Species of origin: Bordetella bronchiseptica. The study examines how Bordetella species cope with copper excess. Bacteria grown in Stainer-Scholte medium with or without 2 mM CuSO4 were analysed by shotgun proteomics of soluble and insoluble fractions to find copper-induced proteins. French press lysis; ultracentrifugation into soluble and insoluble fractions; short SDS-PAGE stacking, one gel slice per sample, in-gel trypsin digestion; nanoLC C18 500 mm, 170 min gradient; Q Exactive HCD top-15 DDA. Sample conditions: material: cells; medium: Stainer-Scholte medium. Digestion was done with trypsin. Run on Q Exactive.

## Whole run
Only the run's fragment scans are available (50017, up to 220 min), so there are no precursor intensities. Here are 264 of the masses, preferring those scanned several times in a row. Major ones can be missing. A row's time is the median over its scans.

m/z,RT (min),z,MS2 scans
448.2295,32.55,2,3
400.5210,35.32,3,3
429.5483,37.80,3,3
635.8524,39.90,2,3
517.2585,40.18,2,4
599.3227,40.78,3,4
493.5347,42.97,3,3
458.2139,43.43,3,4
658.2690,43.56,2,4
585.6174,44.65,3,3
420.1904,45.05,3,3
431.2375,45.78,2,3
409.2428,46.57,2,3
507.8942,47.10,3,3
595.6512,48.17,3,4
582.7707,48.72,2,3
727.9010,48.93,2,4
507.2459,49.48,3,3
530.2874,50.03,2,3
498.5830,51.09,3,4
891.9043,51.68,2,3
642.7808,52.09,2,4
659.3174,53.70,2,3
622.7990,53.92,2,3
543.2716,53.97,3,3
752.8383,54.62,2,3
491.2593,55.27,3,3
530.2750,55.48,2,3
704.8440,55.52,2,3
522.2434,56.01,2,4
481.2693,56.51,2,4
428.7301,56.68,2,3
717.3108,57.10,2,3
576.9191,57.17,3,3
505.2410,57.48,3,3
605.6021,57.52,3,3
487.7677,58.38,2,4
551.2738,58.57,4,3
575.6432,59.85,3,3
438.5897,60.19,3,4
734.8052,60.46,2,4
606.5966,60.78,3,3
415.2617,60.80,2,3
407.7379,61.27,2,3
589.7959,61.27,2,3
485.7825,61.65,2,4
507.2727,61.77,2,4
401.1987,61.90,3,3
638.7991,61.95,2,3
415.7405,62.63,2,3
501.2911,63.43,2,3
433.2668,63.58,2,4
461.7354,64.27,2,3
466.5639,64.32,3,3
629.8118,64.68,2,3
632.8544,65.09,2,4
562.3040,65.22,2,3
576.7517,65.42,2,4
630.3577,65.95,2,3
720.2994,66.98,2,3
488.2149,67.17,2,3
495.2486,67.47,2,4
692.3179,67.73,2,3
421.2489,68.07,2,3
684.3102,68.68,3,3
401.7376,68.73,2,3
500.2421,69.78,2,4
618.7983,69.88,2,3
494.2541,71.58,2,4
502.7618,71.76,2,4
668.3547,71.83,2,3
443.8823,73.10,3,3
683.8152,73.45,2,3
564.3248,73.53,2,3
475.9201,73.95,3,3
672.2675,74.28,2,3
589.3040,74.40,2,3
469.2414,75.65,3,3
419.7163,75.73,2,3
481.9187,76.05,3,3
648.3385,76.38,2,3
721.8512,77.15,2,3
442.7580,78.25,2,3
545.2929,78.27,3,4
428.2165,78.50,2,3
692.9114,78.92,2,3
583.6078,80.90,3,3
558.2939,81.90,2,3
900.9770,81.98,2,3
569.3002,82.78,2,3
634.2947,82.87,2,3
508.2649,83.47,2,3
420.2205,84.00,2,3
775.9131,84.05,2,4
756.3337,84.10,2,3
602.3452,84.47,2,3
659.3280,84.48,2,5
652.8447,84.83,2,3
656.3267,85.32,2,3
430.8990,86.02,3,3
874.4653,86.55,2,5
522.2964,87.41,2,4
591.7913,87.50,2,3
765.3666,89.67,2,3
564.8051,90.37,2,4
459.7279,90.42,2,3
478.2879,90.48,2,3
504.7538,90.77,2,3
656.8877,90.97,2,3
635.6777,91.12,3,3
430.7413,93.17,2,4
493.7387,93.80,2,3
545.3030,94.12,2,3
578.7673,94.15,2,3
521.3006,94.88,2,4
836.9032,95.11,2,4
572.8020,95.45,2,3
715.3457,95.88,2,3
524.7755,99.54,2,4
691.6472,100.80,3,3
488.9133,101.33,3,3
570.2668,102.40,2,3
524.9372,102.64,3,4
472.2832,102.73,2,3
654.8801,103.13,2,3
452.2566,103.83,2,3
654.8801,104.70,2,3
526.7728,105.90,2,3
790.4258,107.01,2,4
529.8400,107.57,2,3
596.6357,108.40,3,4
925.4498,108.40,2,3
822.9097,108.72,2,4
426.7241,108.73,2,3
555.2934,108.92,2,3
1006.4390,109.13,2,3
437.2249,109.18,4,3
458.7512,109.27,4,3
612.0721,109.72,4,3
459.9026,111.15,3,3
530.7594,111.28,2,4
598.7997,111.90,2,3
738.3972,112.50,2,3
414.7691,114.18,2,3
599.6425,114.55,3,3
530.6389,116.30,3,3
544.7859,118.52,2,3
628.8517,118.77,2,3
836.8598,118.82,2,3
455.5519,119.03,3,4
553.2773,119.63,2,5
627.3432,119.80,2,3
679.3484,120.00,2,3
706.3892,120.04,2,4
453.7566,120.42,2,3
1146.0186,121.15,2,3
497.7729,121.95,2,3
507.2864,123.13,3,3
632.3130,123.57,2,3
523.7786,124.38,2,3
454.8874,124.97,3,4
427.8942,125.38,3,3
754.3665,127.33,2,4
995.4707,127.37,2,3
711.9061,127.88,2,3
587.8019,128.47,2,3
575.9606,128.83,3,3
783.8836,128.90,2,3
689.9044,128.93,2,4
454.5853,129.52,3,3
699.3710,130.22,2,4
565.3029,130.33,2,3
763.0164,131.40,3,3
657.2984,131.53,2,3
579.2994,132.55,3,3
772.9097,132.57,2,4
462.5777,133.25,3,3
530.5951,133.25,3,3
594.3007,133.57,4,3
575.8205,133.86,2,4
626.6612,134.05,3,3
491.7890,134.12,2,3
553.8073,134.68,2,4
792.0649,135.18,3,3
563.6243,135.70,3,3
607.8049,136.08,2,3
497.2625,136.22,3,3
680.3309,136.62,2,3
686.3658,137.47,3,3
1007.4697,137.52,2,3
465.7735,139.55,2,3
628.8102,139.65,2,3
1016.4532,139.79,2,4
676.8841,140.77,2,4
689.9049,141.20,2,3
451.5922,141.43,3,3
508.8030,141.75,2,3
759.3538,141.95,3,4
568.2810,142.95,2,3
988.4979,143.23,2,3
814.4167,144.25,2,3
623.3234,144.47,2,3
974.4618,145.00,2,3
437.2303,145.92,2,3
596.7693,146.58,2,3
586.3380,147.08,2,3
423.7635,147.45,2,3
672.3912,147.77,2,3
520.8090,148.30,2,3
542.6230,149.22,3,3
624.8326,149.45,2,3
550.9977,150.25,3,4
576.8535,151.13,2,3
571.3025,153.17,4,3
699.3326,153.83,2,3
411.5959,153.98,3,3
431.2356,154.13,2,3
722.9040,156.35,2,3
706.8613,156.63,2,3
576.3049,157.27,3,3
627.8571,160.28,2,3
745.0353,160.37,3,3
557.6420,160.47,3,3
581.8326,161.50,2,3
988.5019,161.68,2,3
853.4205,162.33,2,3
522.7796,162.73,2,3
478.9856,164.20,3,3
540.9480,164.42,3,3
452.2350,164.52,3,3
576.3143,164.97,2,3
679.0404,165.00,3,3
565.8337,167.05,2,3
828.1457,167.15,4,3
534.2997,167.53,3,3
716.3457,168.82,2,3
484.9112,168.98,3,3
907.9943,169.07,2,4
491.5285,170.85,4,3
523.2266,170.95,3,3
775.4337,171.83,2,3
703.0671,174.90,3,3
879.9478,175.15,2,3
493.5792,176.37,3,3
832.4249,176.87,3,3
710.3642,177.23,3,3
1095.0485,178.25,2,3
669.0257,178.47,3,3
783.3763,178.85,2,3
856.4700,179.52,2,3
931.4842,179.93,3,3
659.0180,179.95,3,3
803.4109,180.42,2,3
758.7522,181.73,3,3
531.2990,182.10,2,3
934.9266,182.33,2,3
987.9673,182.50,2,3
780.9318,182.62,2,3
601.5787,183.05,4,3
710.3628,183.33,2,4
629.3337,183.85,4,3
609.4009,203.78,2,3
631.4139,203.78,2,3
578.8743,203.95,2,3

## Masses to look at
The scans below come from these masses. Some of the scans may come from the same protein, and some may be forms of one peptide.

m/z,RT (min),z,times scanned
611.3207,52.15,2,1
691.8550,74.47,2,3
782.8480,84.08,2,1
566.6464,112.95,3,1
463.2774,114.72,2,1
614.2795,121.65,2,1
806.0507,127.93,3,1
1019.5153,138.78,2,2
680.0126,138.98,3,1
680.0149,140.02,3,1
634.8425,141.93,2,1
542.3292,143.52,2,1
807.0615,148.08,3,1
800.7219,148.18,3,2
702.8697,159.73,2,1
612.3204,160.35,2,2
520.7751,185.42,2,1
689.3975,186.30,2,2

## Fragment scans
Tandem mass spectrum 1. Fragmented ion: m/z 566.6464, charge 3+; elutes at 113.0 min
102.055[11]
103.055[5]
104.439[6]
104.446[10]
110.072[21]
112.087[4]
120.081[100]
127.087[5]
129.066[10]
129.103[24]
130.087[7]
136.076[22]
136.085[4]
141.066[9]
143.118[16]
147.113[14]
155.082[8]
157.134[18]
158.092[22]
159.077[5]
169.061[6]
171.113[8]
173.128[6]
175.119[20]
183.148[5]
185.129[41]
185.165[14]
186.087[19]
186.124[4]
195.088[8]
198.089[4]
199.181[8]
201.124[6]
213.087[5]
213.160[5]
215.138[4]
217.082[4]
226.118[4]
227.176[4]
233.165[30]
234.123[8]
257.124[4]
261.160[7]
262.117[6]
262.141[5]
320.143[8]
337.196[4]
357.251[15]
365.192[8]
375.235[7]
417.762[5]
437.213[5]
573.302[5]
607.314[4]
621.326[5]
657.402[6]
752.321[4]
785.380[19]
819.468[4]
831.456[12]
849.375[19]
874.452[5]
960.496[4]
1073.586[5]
Assignments:
147.11 → y1 +K
262.14 → y2 +D
621.33 → y6
831.46 → y8 +PL
960.50 → y9 +E
1073.59 → y10 +I
261.16 → b2 +FL
129.10 → y1-H2O
130.09 → y1-NH3
233.17 → a2
365.19 → AVGH internal
437.21 → GHIE internal
102.06 → imm(E)
110.07 → imm(H)
120.08 → imm(F)
Peptide matches:
- FLAVGHIEPLSSGKDK, 0.90
Source protein: Bifunctional chorismate mutase/prephenate dehydratase (pheA, A0ABR4R9I7)

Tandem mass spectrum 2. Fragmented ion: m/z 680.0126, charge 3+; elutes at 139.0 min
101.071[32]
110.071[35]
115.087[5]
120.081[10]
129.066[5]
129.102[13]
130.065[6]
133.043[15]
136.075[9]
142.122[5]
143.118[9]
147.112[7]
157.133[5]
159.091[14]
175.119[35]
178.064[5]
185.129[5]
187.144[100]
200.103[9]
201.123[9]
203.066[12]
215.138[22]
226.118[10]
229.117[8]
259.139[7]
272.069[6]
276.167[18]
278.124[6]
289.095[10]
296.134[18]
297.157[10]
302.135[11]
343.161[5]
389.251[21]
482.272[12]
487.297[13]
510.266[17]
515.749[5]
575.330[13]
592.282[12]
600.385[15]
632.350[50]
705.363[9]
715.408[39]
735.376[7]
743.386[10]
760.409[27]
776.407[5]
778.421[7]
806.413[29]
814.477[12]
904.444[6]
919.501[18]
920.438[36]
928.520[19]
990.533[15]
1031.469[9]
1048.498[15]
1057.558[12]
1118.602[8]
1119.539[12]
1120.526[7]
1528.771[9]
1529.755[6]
Assignments:
175.12 → y1 +R
276.17 → y2 +T
389.25 → y3 +L
575.33 → y4 +W
632.35 → y5 +G
760.41 → y6 +Q
920.44 → y7 +C(cam)
1048.50 → y8 +Q
1119.54 → y9 +A
1528.77 → y13
215.14 → b2 +TI
510.27 → b5 +SAH
735.38 → b7 +PQ
806.41 → b8 +A
919.50 → b9 +L
990.53 → b10 +A
1118.60 → b11 +Q
259.14 → y2-NH3
743.39 → y6-NH3
1031.47 → y8-NH3
515.75 → y8-H2O^2+
187.14 → a2
482.27 → a5
778.42 → a8
157.13 → AL-CO internal
185.13 → AL internal
200.10 → QA internal
201.12 → IS internal
226.12 → PQ internal
278.12 → SAH-H2O internal
289.10 → QC(cam) internal
296.13 → SAH internal
297.16 → PQA internal
101.07 → imm(Q)
110.07 → imm(H)
133.04 → imm(C(cam))
159.09 → imm(W)
Peptide matches:
- TISAHPQALAQC(cam)QGWLTR, 0.99
Source protein: Bifunctional chorismate mutase/prephenate dehydratase (pheA, A0ABR4R9I7)

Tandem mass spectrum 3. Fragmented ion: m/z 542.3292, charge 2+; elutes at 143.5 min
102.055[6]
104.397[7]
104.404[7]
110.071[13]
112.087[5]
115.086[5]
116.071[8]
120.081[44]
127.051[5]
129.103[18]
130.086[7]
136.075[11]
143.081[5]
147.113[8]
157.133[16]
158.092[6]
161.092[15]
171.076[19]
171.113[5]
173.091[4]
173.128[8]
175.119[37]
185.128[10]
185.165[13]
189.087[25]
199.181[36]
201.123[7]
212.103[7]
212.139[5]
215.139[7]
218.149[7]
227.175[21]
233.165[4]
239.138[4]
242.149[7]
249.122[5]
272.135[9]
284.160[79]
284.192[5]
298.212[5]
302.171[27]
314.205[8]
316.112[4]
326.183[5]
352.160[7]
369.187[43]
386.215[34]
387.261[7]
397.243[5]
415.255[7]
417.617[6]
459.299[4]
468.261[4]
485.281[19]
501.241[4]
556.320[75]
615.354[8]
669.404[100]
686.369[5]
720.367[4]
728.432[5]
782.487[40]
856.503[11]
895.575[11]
Assignments:
175.12 → y1 +R
386.22 → y3 +PN
485.28 → y4 +V
556.32 → y5 +A
669.40 → y6 +L
782.49 → y7 +I
895.58 → y8 +L
189.09 → b2 +TS
302.17 → b3 +L
415.26 → b4 +I
158.09 → y1-NH3
272.14 → y2-NH3
369.19 → y3-NH3
468.26 → y4-NH3
171.08 → b2-H2O
284.16 → b3-H2O
397.24 → b4-H2O
161.09 → a2
387.26 → a4
157.13 → LA-CO internal
171.11 → AV internal
173.13 → SL-CO internal
185.13 → LA internal
199.18 → LI-CO internal
201.12 → SL internal
212.10 → PN internal
227.18 → LI internal
298.21 → ILA internal
314.21 → SLI internal
112.09 → imm(R-NH3)
Peptide matches:
- TSLILAVPNR, 0.99
Source protein: Bifunctional chorismate mutase/prephenate dehydratase (pheA, A0ABR4R9I7)

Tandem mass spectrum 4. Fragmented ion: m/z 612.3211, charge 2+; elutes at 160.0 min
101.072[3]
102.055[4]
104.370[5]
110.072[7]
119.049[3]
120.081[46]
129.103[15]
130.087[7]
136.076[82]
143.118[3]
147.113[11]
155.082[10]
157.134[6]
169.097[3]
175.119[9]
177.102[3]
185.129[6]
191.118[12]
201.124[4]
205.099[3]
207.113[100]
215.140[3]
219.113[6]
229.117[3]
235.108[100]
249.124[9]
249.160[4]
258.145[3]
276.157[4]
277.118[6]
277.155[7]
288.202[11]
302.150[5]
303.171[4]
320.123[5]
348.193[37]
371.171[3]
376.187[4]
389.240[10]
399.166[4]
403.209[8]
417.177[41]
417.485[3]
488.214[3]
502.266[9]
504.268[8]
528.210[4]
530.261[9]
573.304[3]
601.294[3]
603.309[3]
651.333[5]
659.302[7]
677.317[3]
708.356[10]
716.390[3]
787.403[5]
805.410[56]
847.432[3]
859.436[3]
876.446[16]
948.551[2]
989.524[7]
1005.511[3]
Assignments:
147.11 → y1 +K
276.16 → y2 +E
389.24 → y3 +I
504.27 → y4 +D
651.33 → y5 +F
708.36 → y6 +G
805.41 → y7 +P
403.21 → y7^2+
876.45 → y8 +A
989.52 → y9 +L
235.11 → b2 +AY
348.19 → b3 +L
573.30 → b6 +APG
129.10 → y1-H2O
130.09 → y1-NH3
258.15 → y2-H2O
787.40 → y7-H2O
207.11 → a2
603.31 → prec-H2O^2+
155.08 → PG internal
157.13 → LA-CO internal
169.10 → AP internal
177.10 → GF-CO internal
185.13 → LA internal
201.12 → DI-CO internal
205.10 → GF internal
229.12 → DI internal
249.16 → YL-CO internal
277.16 → YL internal
302.15 → PGF internal
320.12 → GFD internal
376.19 → FDI internal
417.18 → PGFD internal
530.26 → PGFDI internal
659.30 → PGFDIE internal
102.06 → imm(E)
120.08 → imm(F)
136.08 → imm(Y)
Peptide matches:
- AYLAPGFDIEK, 0.99
Source protein: asparagine synthase (glutamine-hydrolyzing) (asnB_3, A0ABR4RGB7)

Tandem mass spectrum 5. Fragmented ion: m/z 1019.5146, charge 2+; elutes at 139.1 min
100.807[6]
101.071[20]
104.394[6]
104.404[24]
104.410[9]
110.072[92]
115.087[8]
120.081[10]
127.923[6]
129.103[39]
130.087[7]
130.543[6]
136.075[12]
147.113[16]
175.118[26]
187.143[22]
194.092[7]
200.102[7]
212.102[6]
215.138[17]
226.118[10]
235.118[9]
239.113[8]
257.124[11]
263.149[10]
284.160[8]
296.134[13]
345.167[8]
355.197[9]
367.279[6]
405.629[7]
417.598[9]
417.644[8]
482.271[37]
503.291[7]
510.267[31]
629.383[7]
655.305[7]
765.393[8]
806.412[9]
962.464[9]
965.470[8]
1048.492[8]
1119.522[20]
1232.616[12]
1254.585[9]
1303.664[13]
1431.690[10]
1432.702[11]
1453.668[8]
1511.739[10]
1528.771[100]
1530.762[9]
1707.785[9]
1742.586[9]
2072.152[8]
The same neutral mass as scan 2, at another charge and at about the same time. The peaks in common include scan 2's b2, b5, b8, y1, y8, y9 and y13.
Assignments:
175.12 → y1 +R
1048.49 → y8
1119.52 → y9 +A
1232.62 → y10 +L
1303.66 → y11 +A
1431.69 → y12 +Q
1528.77 → y13 +P
215.14 → b2 +TI
510.27 → b5 +SAH
806.41 → b8 +PQA
1511.74 → y13-NH3
284.16 → b3-H2O
355.20 → b4-H2O
187.14 → a2
482.27 → a5
200.10 → QA internal
226.12 → PQ internal
235.12 → HP internal
296.13 → SAH internal
101.07 → imm(Q)
110.07 → imm(H)
1432.70 → y12 isotope
Peptide matches:
- TISAHPQALAQC(cam)QGWLTR, 0.90
Source protein: Bifunctional chorismate mutase/prephenate dehydratase (pheA, A0ABR4R9I7)

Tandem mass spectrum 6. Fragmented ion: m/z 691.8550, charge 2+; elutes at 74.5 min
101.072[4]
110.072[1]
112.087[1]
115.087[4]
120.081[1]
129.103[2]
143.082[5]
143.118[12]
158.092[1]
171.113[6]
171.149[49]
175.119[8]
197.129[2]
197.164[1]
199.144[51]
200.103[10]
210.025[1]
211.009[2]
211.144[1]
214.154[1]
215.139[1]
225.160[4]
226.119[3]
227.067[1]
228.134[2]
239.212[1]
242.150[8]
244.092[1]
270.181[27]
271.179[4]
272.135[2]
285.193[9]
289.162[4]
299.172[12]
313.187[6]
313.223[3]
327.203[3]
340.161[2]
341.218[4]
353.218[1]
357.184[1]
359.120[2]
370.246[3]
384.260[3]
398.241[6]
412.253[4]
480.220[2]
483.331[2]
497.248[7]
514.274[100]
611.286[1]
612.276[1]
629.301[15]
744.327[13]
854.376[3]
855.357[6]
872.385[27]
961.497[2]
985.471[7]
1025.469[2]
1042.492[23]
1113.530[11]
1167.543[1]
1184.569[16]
Assignments:
175.12 → y1 +R
289.16 → y2 +N
514.27 → y4 +PQ
629.30 → y5 +D
744.33 → y6 +D
872.39 → y7 +Q
985.47 → y8 +I
1042.49 → y9 +G
1113.53 → y10 +A
1184.57 → y11 +A
199.14 → b2 +VV
270.18 → b3 +A
341.22 → b4 +A
398.24 → b5 +G
158.09 → y1-NH3
272.14 → y2-NH3
497.25 → y4-NH3
611.29 → y5-H2O
612.28 → y5-NH3
854.38 → y7-H2O
855.36 → y7-NH3
1025.47 → y9-NH3
1167.54 → y11-NH3
171.15 → a2
313.22 → a4
370.25 → a5
115.09 → AA-CO internal
143.08 → AA internal
143.12 → VA-CO internal
171.11 → VA internal
200.10 → AAG internal
214.15 → IQ-CO internal
226.12 → PQ internal
242.15 → IQ internal
244.09 → QD internal
299.17 → GIQ internal
313.19 → AAGI internal
340.16 → PQN internal
359.12 → QDD internal
101.07 → imm(Q)
112.09 → imm(R-NH3)
Peptide matches:
- VVAAGIQDDPQNR, 0.99
Source protein: Bifunctional chorismate mutase/prephenate dehydratase (pheA, A0ABR4R9I7)

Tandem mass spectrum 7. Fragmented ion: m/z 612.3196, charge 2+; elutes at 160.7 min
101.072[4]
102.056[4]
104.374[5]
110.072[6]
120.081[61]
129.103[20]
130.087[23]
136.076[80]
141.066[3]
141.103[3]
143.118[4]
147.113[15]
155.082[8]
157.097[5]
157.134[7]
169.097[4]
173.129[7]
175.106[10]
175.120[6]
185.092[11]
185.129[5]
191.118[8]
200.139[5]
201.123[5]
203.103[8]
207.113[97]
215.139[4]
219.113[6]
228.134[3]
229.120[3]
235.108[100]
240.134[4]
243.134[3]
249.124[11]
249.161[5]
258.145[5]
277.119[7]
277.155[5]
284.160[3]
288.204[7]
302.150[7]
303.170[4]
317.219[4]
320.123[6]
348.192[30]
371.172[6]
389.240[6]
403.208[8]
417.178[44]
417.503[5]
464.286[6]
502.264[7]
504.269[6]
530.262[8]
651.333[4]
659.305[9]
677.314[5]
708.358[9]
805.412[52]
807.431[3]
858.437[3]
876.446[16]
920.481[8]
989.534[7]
Same precursor as scan 4. The peaks in common include that scan's y3, y4, y5, y6, y7, y7^2+, y8 and y9.
Assignments:
147.11 → y1 +K
389.24 → y3 +IE
504.27 → y4 +D
651.33 → y5 +F
708.36 → y6 +G
805.41 → y7 +P
403.21 → y7^2+
876.45 → y8 +A
989.53 → y9 +L
235.11 → b2 +AY
348.19 → b3 +L
129.10 → y1-H2O
130.09 → y1-NH3
258.15 → y2-H2O
858.44 → y8-H2O
207.11 → a2
141.10 → AP-CO internal
155.08 → PG internal
157.13 → LA-CO internal
169.10 → AP internal
185.13 → LA internal
201.12 → DI-CO internal
215.14 → IE-CO internal
229.12 → DI internal
243.13 → IE internal
249.16 → YL-CO internal
277.16 → YL internal
302.15 → PGF internal
320.12 → GFD internal
417.18 → PGFD internal
530.26 → PGFDI internal
659.31 → PGFDIE internal
102.06 → imm(E)
120.08 → imm(F)
136.08 → imm(Y)
Peptide matches:
- AYLAPGFDIEK, 0.99
Source protein: asparagine synthase (glutamine-hydrolyzing) (asnB_3, A0ABR4RGB7)

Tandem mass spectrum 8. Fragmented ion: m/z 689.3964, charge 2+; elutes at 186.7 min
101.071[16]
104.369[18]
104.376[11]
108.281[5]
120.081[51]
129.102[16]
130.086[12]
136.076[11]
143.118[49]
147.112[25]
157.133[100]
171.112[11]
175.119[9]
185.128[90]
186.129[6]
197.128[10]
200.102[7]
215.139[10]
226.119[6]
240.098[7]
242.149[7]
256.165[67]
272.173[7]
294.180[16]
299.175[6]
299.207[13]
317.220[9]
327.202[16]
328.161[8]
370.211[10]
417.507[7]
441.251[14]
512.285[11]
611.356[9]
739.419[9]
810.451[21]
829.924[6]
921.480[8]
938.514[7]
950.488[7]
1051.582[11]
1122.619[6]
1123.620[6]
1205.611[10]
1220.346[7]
Assignments:
147.11 → y1 +K
294.18 → y2 +F
441.25 → y3 +F
512.29 → y4 +A
611.36 → y5 +V
739.42 → y6 +Q
370.21 → y6^2+
810.45 → y7 +A
938.51 → y8 +Q
1051.58 → y9 +L
1122.62 → y10 +A
185.13 → b2 +AL
256.17 → b3 +A
327.20 → b4 +A
129.10 → y1-H2O
130.09 → y1-NH3
921.48 → y8-NH3
157.13 → a2
299.21 → a4
143.12 → VA-CO internal
171.11 → VA internal
200.10 → QA internal
242.15 → LQ internal
328.16 → QAQ internal
101.07 → imm(Q)
120.08 → imm(F)
1123.62 → y10 isotope
Peptide matches:
- ALAALQAQVAFFK, 0.99
Source protein: Bifunctional chorismate mutase/prephenate dehydratase (pheA, A0ABR4R9I7)

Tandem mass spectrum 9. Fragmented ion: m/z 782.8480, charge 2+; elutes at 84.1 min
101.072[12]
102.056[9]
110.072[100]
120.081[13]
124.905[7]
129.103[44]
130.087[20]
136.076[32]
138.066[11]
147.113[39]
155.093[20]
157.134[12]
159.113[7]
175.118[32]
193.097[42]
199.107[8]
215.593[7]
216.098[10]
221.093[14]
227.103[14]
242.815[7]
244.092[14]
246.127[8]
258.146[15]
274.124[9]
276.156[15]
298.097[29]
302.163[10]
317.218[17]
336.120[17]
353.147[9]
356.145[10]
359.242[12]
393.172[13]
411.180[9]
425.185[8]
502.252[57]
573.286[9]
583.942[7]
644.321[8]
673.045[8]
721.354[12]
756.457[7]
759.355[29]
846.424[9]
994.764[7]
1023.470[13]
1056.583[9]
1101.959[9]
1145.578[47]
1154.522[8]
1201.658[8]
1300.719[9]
Assignments:
147.11 → y1 +K
317.22 → y3 +GI
721.35 → y7
1023.47 → y10 +SQS
1154.52 → y11 +M
298.10 → b2 +HC(cam)
411.18 → b3 +L
129.10 → y1-H2O
130.09 → y1-NH3
393.17 → b3-H2O
101.07 → imm(Q)
110.07 → imm(H)
Peptide matches:
- HC(cam)LMSQSGTMDGIK, 0.90
Source protein: Bifunctional chorismate mutase/prephenate dehydratase (pheA, A0ABR4R9I7)

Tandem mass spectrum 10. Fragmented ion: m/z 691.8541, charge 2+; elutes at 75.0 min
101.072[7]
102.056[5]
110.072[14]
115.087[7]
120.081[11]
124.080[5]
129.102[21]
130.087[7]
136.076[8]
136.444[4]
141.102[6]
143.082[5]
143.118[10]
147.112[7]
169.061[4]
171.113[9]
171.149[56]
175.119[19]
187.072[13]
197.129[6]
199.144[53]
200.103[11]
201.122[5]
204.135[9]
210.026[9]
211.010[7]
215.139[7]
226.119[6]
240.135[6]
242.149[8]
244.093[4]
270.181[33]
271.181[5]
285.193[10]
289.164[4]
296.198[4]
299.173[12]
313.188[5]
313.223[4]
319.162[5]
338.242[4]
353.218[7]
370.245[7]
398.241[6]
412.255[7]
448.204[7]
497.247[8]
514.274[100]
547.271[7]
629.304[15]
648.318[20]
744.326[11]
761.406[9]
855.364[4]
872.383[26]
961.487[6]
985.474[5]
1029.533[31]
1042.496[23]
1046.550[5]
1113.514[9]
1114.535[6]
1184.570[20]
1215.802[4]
The same precursor as scan 6. Shared peaks include that scan's y2, y4, y5, y6, y7, y8, y9 and y11.
Assignments:
175.12 → y1 +R
289.16 → y2 +N
514.27 → y4 +PQ
629.30 → y5 +D
744.33 → y6 +D
872.38 → y7 +Q
985.47 → y8 +I
1042.50 → y9 +G
1184.57 → y11 +AA
199.14 → b2 +VV
270.18 → b3 +A
398.24 → b5 +AG
497.25 → y4-NH3
855.36 → y7-NH3
171.15 → a2
370.25 → a5
115.09 → AA-CO internal
143.08 → AA internal
143.12 → VA-CO internal
171.11 → VA internal
200.10 → AAG internal
226.12 → PQ internal
242.15 → IQ internal
244.09 → QD internal
299.17 → GIQ internal
313.19 → AAGI internal
101.07 → imm(Q)
Peptide matches:
- VVAAGIQDDPQNR, 0.99
Source protein: Bifunctional chorismate mutase/prephenate dehydratase (pheA, A0ABR4R9I7)

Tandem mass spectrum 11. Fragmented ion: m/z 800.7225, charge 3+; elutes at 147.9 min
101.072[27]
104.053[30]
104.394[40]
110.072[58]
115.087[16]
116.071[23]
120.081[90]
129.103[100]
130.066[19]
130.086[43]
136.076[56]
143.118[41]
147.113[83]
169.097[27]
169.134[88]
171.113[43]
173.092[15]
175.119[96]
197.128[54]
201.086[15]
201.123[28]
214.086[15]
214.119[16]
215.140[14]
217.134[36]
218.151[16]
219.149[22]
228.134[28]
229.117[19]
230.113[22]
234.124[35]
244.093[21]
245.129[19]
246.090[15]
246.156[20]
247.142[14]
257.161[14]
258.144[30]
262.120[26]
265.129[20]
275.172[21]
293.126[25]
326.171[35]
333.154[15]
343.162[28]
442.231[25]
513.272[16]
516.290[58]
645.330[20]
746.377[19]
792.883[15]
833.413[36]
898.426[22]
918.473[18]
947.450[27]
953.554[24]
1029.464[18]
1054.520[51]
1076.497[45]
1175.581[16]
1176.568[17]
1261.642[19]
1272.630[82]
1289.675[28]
Assignments:
175.12 → y1 +R
516.29 → y5
645.33 → y6 +E
746.38 → y7 +T
833.41 → y8 +S
947.45 → y9 +N
1076.50 → y10 +E
1175.58 → y11 +V
1272.63 → y12 +P
171.11 → b2 +AV
898.43 → b10
1029.46 → b11 +M
143.12 → a2
228.13 → GAV internal
326.17 → PVE internal
343.16 → VEN internal
101.07 → imm(Q)
104.05 → imm(M)
Peptide matches:
- AVEAGQADVGMVPVENSTEGAVNR, 0.99
Source protein: Bifunctional chorismate mutase/prephenate dehydratase (pheA, A0ABR4R9I7)

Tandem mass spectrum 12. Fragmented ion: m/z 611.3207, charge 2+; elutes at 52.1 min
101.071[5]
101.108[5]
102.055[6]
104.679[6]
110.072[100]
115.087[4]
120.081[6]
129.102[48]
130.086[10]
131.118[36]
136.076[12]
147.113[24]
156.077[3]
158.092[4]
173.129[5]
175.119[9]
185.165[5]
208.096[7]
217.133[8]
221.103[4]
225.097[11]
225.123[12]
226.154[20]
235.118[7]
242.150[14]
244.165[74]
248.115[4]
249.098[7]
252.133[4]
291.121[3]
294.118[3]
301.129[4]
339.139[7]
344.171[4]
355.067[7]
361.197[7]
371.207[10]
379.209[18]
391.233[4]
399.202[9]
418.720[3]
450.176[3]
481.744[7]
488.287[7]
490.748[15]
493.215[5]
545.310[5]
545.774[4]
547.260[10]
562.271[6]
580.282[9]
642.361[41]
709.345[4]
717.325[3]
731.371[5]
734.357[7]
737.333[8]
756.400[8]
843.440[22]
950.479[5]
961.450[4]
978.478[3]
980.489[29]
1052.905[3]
Assignments:
147.11 → y1 +K
244.17 → y2 +P
391.23 → y3 +F
488.29 → y4 +P
545.31 → y5 +G
642.36 → y6 +P
756.40 → y7 +N
843.44 → y8 +S
980.49 → y9 +H
490.75 → y9^2+
242.15 → b2 +LQ
379.21 → b3 +H
580.28 → b5 +SN
734.36 → b7 +PG
978.48 → b9 +PF
129.10 → y1-H2O
130.09 → y1-NH3
226.15 → y2-H2O
481.74 → y9-H2O^2+
545.77 → y10-H2O^2+
225.12 → b2-NH3
361.20 → b3-H2O
562.27 → b5-H2O
717.33 → b7-NH3
961.45 → b9-NH3
950.48 → a9
225.10 → HS internal
252.13 → PGP internal
339.14 → HSN internal
399.20 → PGPF internal
101.07 → imm(Q)
101.11 → imm(K)
110.07 → imm(H)
120.08 → imm(F)
Peptide matches:
- LQHSNPGPFPK, 0.99
Source protein: Bifunctional chorismate mutase/prephenate dehydratase (pheA, A0ABR4R9I7)

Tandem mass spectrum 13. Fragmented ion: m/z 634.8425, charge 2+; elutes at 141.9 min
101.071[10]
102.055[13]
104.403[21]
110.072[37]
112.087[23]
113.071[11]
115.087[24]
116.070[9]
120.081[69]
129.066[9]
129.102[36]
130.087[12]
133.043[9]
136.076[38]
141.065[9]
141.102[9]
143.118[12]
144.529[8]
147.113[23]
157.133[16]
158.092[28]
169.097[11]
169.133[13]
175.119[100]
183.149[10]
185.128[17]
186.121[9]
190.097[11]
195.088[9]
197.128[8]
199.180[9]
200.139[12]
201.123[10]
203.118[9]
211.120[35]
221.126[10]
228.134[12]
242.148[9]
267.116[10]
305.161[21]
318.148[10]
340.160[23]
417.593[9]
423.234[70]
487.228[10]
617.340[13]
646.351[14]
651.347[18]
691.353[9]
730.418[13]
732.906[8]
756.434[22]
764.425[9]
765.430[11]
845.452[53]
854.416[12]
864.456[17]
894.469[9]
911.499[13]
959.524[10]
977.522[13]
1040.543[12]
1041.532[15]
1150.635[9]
Assignments:
175.12 → y1 +R
423.23 → y3 +TF
651.35 → y5 +LD
764.43 → y6 +I
911.50 → y7 +F
1040.54 → y8 +E
617.34 → b5
730.42 → b6 +L
845.45 → b7 +D
158.09 → y1-NH3
305.16 → y2-NH3
894.47 → y7-NH3
211.12 → b2-NH3
340.16 → b3-NH3
487.23 → b4-NH3
102.06 → imm(E)
112.09 → imm(R-NH3)
120.08 → imm(F)
765.43 → y6 isotope
Peptide matches:
- AREFILDTFR at M+1, 0.99
Source protein: asparagine synthase (glutamine-hydrolyzing) (asnB_3, A0ABR4RGB7)

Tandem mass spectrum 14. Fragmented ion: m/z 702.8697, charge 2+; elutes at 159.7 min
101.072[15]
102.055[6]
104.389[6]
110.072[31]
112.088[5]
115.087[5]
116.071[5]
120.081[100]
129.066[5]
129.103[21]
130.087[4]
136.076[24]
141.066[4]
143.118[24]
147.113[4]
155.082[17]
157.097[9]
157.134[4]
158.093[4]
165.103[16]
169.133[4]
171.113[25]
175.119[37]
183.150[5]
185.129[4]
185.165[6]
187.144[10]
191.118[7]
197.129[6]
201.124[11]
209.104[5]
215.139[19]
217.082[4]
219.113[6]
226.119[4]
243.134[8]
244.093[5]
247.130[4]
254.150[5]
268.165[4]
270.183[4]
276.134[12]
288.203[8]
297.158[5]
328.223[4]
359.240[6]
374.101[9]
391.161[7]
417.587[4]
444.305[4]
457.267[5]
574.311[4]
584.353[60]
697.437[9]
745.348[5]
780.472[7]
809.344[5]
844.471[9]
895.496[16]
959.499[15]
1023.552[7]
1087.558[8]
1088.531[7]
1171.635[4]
Assignments:
175.12 → y1 +R
288.20 → y2 +I
359.24 → y3 +A
584.35 → y5 +PQ
697.44 → y6 +L
844.47 → y7 +M(ox)
959.50 → y8 +D
1087.56 → y9 +Q
171.11 → b2 +VA
158.09 → y1-NH3
780.47 → y7-CH4SO
895.50 → y8-CH4SO
143.12 → a2
157.13 → AI-CO internal
185.13 → AI internal
191.12 → AF-CO internal
219.11 → AF internal
226.12 → PQ internal
244.09 → QD internal
276.13 → FQ internal
297.16 → PQA internal
391.16 → FQD internal
101.07 → imm(Q)
112.09 → imm(R-NH3)
120.08 → imm(F)
Peptide matches:
- VAFQDM(ox)LPQAIR, 0.99
Source protein: asparagine synthase (glutamine-hydrolyzing) (asnB_3, A0ABR4RGB7)

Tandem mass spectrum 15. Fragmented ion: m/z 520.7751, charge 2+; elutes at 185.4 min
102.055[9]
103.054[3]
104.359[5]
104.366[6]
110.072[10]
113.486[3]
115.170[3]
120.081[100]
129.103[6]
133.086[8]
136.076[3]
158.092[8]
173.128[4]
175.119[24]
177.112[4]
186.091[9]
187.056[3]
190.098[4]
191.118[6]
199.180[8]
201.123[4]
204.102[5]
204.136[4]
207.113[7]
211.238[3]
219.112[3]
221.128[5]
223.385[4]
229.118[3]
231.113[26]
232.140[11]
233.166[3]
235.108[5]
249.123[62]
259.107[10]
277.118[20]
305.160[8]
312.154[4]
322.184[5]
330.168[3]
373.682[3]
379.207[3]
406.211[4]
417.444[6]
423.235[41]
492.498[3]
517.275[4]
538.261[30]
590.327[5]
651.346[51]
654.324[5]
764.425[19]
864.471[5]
Assignments:
175.12 → y1 +R
322.18 → y2 +F
423.24 → y3 +T
538.26 → y4 +D
651.35 → y5 +L
764.43 → y6 +I
277.12 → b2 +EF
158.09 → y1-NH3
305.16 → y2-NH3
406.21 → y3-NH3
259.11 → b2-H2O
102.06 → a1
249.12 → a2
201.12 → LD-CO internal
229.12 → LD internal
312.15 → LDT-H2O internal
330.17 → LDT internal
120.08 → imm(F)
Peptide matches:
- EFILDTFR, 0.99
Source protein: asparagine synthase (glutamine-hydrolyzing) (asnB_3, A0ABR4RGB7)

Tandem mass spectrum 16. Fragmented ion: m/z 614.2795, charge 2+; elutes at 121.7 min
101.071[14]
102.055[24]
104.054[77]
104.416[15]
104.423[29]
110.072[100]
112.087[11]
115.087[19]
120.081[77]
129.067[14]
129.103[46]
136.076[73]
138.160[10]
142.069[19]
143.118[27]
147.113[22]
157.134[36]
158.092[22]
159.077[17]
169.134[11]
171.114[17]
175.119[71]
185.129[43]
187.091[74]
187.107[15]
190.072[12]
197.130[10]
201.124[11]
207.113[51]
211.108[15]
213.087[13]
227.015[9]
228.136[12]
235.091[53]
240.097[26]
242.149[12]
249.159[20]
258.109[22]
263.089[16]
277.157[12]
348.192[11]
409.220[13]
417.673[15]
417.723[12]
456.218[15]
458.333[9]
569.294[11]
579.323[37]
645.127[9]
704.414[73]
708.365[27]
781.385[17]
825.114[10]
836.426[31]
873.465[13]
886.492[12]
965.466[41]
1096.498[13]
Assignments:
175.12 → y1 +R
409.22 → y3 +FS
579.32 → y5 +GL
708.37 → y6 +E
836.43 → y7 +Q
965.47 → y8 +E
1096.50 → y9 +M
263.09 → b2 +MM
158.09 → y1-NH3
235.09 → a2
348.19 → LFS internal
101.07 → imm(Q)
102.06 → imm(E)
104.05 → imm(M)
112.09 → imm(R-NH3)
120.08 → imm(F)
Peptide matches:
- MMEQEGLFSR, 0.99
Source protein: asparagine synthase (glutamine-hydrolyzing) (asnB_3, A0ABR4RGB7)

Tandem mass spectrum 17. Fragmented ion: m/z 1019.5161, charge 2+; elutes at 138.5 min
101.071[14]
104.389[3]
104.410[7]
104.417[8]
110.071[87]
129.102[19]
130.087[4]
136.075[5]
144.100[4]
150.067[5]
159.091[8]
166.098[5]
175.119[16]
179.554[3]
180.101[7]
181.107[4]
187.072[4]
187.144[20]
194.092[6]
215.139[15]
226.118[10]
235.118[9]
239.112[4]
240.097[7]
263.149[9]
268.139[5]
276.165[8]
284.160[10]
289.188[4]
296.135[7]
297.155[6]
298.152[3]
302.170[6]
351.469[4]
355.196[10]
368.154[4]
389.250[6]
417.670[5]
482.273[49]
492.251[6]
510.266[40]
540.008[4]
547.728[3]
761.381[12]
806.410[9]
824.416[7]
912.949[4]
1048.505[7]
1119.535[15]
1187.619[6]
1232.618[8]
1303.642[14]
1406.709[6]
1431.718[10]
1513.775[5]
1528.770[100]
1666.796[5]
Same neutral mass as scan 2, in a different charge state and at about the same time. The peaks in common include scan 2's b5, b8, y1, y2, y3, y8, y9 and y13.
Assignments:
175.12 → y1 +R
276.17 → y2 +T
389.25 → y3 +L
1048.51 → y8
1119.54 → y9 +A
1232.62 → y10 +L
1303.64 → y11 +A
1431.72 → y12 +Q
1528.77 → y13 +P
215.14 → b2 +TI
302.17 → b3 +S
510.27 → b5 +AH
806.41 → b8 +PQA
824.42 → y14-H2O^2+
284.16 → b3-H2O
355.20 → b4-H2O
492.25 → b5-H2O
187.14 → a2
482.27 → a5
226.12 → PQ internal
235.12 → HP internal
296.14 → SAH internal
297.16 → PQA internal
101.07 → imm(Q)
110.07 → imm(H)
159.09 → imm(W)
Peptide matches:
- TISAHPQALAQC(cam)QGWLTR, 0.99
Source protein: Bifunctional chorismate mutase/prephenate dehydratase (pheA, A0ABR4R9I7)

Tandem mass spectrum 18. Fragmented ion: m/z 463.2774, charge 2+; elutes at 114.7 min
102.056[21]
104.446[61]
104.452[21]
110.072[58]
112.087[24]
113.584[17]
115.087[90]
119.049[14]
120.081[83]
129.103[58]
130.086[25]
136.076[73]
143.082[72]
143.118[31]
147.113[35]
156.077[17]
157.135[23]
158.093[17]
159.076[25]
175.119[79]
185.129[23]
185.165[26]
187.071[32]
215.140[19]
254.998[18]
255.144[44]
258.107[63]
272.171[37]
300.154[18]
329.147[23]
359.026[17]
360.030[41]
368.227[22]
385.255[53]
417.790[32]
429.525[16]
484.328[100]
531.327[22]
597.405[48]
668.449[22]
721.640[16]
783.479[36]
Assignments:
175.12 → y1 +R
272.17 → y2 +P
385.26 → y3 +L
484.33 → y4 +V
597.41 → y5 +L
668.45 → y6 +A
783.48 → y7 +D
143.08 → b2 +AA
258.11 → b3 +D
329.15 → b4 +A
158.09 → y1-NH3
255.14 → y2-NH3
368.23 → y3-NH3
115.09 → a2
157.14 → AL-CO internal
159.08 → AD-CO internal
185.13 → AL internal
187.07 → AD internal
300.15 → DAL internal
112.09 → imm(R-NH3)
Peptide matches:
- AADALVLPR, 0.99
Source protein: LysR substrate-binding domain protein (L490_0185, A0ABR4RJK0)

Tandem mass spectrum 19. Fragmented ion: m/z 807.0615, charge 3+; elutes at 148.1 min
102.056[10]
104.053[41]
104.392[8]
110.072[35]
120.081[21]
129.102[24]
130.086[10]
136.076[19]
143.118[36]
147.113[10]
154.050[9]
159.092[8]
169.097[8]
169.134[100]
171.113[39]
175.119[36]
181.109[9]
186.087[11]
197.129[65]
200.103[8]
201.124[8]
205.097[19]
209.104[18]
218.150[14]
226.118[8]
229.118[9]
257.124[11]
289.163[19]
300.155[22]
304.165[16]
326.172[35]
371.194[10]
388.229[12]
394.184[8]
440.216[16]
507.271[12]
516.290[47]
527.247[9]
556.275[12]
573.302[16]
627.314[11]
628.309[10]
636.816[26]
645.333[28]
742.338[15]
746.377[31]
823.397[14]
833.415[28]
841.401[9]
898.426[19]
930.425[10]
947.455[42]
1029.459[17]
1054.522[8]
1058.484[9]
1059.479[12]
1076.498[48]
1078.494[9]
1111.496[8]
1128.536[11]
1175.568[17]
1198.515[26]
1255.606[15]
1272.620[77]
Assignments:
175.12 → y1 +R
289.16 → y2 +N
388.23 → y3 +V
516.29 → y5 +GA
645.33 → y6 +E
746.38 → y7 +T
833.42 → y8 +S
947.46 → y9 +N
1076.50 → y10 +E
1175.57 → y11 +V
1272.62 → y12 +P
636.82 → y12^2+
171.11 → b2 +AV
300.16 → b3 +E
371.19 → b4 +A
556.28 → b6 +GQ
627.31 → b7 +A
742.34 → b8 +D
841.40 → b9 +V
898.43 → b10 +G
628.31 → y6-NH3
930.43 → y9-NH3
1058.48 → y10-H2O
1059.48 → y10-NH3
1255.61 → y12-NH3
823.40 → b9-H2O
143.12 → a2
169.13 → VP-CO internal
186.09 → GQ internal
197.13 → VP internal
200.10 → QA internal
201.12 → VE-CO internal
229.12 → VE internal
257.12 → AGQ internal
326.17 → PVE internal
440.22 → PVEN internal
527.25 → PVENS internal
102.06 → imm(E)
104.05 → imm(M)
Peptide matches:
- AVEAGQADVGM(ox)VPVENSTEGAVNR at M+3, 0.90
Source protein: Bifunctional chorismate mutase/prephenate dehydratase (pheA, A0ABR4R9I7)

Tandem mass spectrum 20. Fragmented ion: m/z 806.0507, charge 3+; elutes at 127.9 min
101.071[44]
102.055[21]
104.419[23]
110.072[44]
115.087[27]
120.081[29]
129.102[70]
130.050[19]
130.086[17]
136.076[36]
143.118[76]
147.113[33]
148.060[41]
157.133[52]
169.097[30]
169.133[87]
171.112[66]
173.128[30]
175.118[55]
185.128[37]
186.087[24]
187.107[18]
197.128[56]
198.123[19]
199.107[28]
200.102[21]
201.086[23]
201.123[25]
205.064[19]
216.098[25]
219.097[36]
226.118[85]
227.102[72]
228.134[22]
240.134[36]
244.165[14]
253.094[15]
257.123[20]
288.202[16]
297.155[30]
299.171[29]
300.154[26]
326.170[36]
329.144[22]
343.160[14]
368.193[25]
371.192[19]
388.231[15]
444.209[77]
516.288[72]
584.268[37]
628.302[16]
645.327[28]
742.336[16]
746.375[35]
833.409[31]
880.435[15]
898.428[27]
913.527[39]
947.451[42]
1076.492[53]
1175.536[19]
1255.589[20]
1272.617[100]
Against scan 11, this peptide measures about 15.98 Da heavier. Shared peaks include that scan's y1, y5, y6, y7, y8, y9, y10 and y12.
Assignments:
175.12 → y1 +R
388.23 → y3 +VN
516.29 → y5 +GA
645.33 → y6 +E
746.38 → y7 +T
833.41 → y8 +S
947.45 → y9 +N
1076.49 → y10 +E
1272.62 → y12 +PV
171.11 → b2 +AV
300.15 → b3 +E
371.19 → b4 +A
742.34 → b8
898.43 → b10 +VG
628.30 → y6-NH3
1255.59 → y12-NH3
143.12 → a2
228.13 → GAV internal
257.12 → AGQ internal
326.17 → PVE internal
343.16 → VEN internal
101.07 → imm(Q)
102.06 → imm(E)
Peptide matches:
- AVEAGQADVGM(ox)VPVENSTEGAVNR, 0.99
Source protein: Bifunctional chorismate mutase/prephenate dehydratase (pheA, A0ABR4R9I7)

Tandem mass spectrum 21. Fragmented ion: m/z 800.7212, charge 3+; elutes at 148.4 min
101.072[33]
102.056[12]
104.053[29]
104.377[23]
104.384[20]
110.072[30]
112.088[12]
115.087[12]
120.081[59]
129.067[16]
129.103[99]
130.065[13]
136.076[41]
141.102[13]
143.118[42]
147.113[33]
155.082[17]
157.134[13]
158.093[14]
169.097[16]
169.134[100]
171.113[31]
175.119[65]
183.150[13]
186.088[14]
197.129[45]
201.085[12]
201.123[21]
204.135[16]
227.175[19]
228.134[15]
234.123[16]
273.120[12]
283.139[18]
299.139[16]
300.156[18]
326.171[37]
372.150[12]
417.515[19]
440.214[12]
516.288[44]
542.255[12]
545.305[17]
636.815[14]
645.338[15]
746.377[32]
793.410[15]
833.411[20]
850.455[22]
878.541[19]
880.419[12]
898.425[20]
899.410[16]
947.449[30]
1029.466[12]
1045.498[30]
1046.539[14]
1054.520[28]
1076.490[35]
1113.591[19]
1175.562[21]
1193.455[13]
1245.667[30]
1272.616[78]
Same precursor as scan 11. Recurring here: scan 11's y5, y6, y7, y8, y9, y10, y11 and y12.
Assignments:
175.12 → y1 +R
516.29 → y5
645.34 → y6 +E
746.38 → y7 +T
833.41 → y8 +S
947.45 → y9 +N
1076.49 → y10 +E
1175.56 → y11 +V
1272.62 → y12 +P
636.82 → y12^2+
171.11 → b2 +AV
300.16 → b3 +E
898.43 → b10
1029.47 → b11 +M
158.09 → y1-NH3
880.42 → b10-H2O
143.12 → a2
228.13 → GAV internal
326.17 → PVE internal
372.15 → GQAD internal
440.21 → PVEN internal
101.07 → imm(Q)
102.06 → imm(E)
104.05 → imm(M)
112.09 → imm(R-NH3)
Peptide matches:
- AVEAGQADVGMVPVENSTEGAVNR, 0.99
Source protein: Bifunctional chorismate mutase/prephenate dehydratase (pheA, A0ABR4R9I7)

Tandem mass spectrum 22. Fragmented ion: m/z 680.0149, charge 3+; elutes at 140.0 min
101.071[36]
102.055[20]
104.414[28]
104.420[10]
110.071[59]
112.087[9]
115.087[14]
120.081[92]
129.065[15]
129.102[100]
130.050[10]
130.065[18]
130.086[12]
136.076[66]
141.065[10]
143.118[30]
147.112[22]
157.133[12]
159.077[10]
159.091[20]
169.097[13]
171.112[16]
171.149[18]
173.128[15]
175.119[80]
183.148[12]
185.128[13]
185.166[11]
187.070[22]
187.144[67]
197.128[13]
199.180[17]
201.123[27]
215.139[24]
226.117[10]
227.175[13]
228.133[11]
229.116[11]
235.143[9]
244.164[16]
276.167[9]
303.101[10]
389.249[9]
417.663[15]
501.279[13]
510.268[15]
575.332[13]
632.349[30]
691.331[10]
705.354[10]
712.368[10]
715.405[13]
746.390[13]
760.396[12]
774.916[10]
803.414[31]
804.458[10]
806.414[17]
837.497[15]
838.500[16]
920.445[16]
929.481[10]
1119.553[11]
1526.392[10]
The same neutral mass as scan 17, at another charge. The peaks in common include that scan's b2, b5, b8, y1, y2 and y3.
Assignments:
175.12 → y1 +R
276.17 → y2 +T
389.25 → y3 +L
575.33 → y4 +W
632.35 → y5 +G
920.45 → y7 +C(cam)Q
215.14 → b2 +TI
510.27 → b5 +SAH
806.41 → b8 +PQA
197.13 → b2-H2O
187.14 → a2
101.07 → imm(Q)
110.07 → imm(H)
112.09 → imm(R-NH3)
159.09 → imm(W)
Peptide matches:
- TISAHPQALAQC(cam)QGWLTR, 0.99
Source protein: Bifunctional chorismate mutase/prephenate dehydratase (pheA, A0ABR4R9I7)

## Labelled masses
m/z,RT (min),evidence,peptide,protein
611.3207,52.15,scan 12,LQHSNPGPFPK,pheA
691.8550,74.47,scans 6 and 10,VVAAGIQDDPQNR,pheA
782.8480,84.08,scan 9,HC(cam)LMSQSGTMDGIK,pheA
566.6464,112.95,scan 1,FLAVGHIEPLSSGKDK,pheA
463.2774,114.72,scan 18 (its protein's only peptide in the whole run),AADALVLPR,LysR substrate-binding domain protein (A0ABR4RJK0) (rests on one peptide)
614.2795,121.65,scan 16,MMEQEGLFSR,asparagine synthase (glutamine-hydrolyzing) (A0ABR4RGB7)
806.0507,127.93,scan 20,AVEAGQADVGM(ox)VPVENSTEGAVNR,pheA
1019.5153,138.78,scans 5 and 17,TISAHPQALAQC(cam)QGWLTR,pheA
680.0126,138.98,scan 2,TISAHPQALAQC(cam)QGWLTR,pheA
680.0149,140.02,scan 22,TISAHPQALAQC(cam)QGWLTR,pheA
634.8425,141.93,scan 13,AREFILDTFR at M+1,asparagine synthase (glutamine-hydrolyzing) (A0ABR4RGB7)
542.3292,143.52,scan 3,TSLILAVPNR,pheA
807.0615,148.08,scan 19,AVEAGQADVGM(ox)VPVENSTEGAVNR at M+3,pheA
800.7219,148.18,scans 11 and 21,AVEAGQADVGMVPVENSTEGAVNR,pheA
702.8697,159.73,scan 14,VAFQDM(ox)LPQAIR,asparagine synthase (glutamine-hydrolyzing) (A0ABR4RGB7)
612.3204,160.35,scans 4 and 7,AYLAPGFDIEK,asparagine synthase (glutamine-hydrolyzing) (A0ABR4RGB7)
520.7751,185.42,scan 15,EFILDTFR,asparagine synthase (glutamine-hydrolyzing) (A0ABR4RGB7)
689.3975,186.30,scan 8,ALAALQAQVAFFK,pheA

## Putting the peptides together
- Scans 1, 2, 3, 5, 6, 8, 9, 10, 11, 12, 17, 19, 20, 21 and 22: 8 peptides of Bifunctional chorismate mutase/prephenate dehydratase (pheA, A0ABR4R9I7). These scans cover residues 63-73, 132-155, 177-208, 250-262, 265-290 and 341-353 of its 361 residues.
- Scans 4, 7, 13, 14, 15 and 16: 5 peptides of asparagine synthase (glutamine-hydrolyzing) (asnB_3, A0ABR4RGB7). These scans cover residues 543-554, 576-585 and 593-613 of its 636 residues.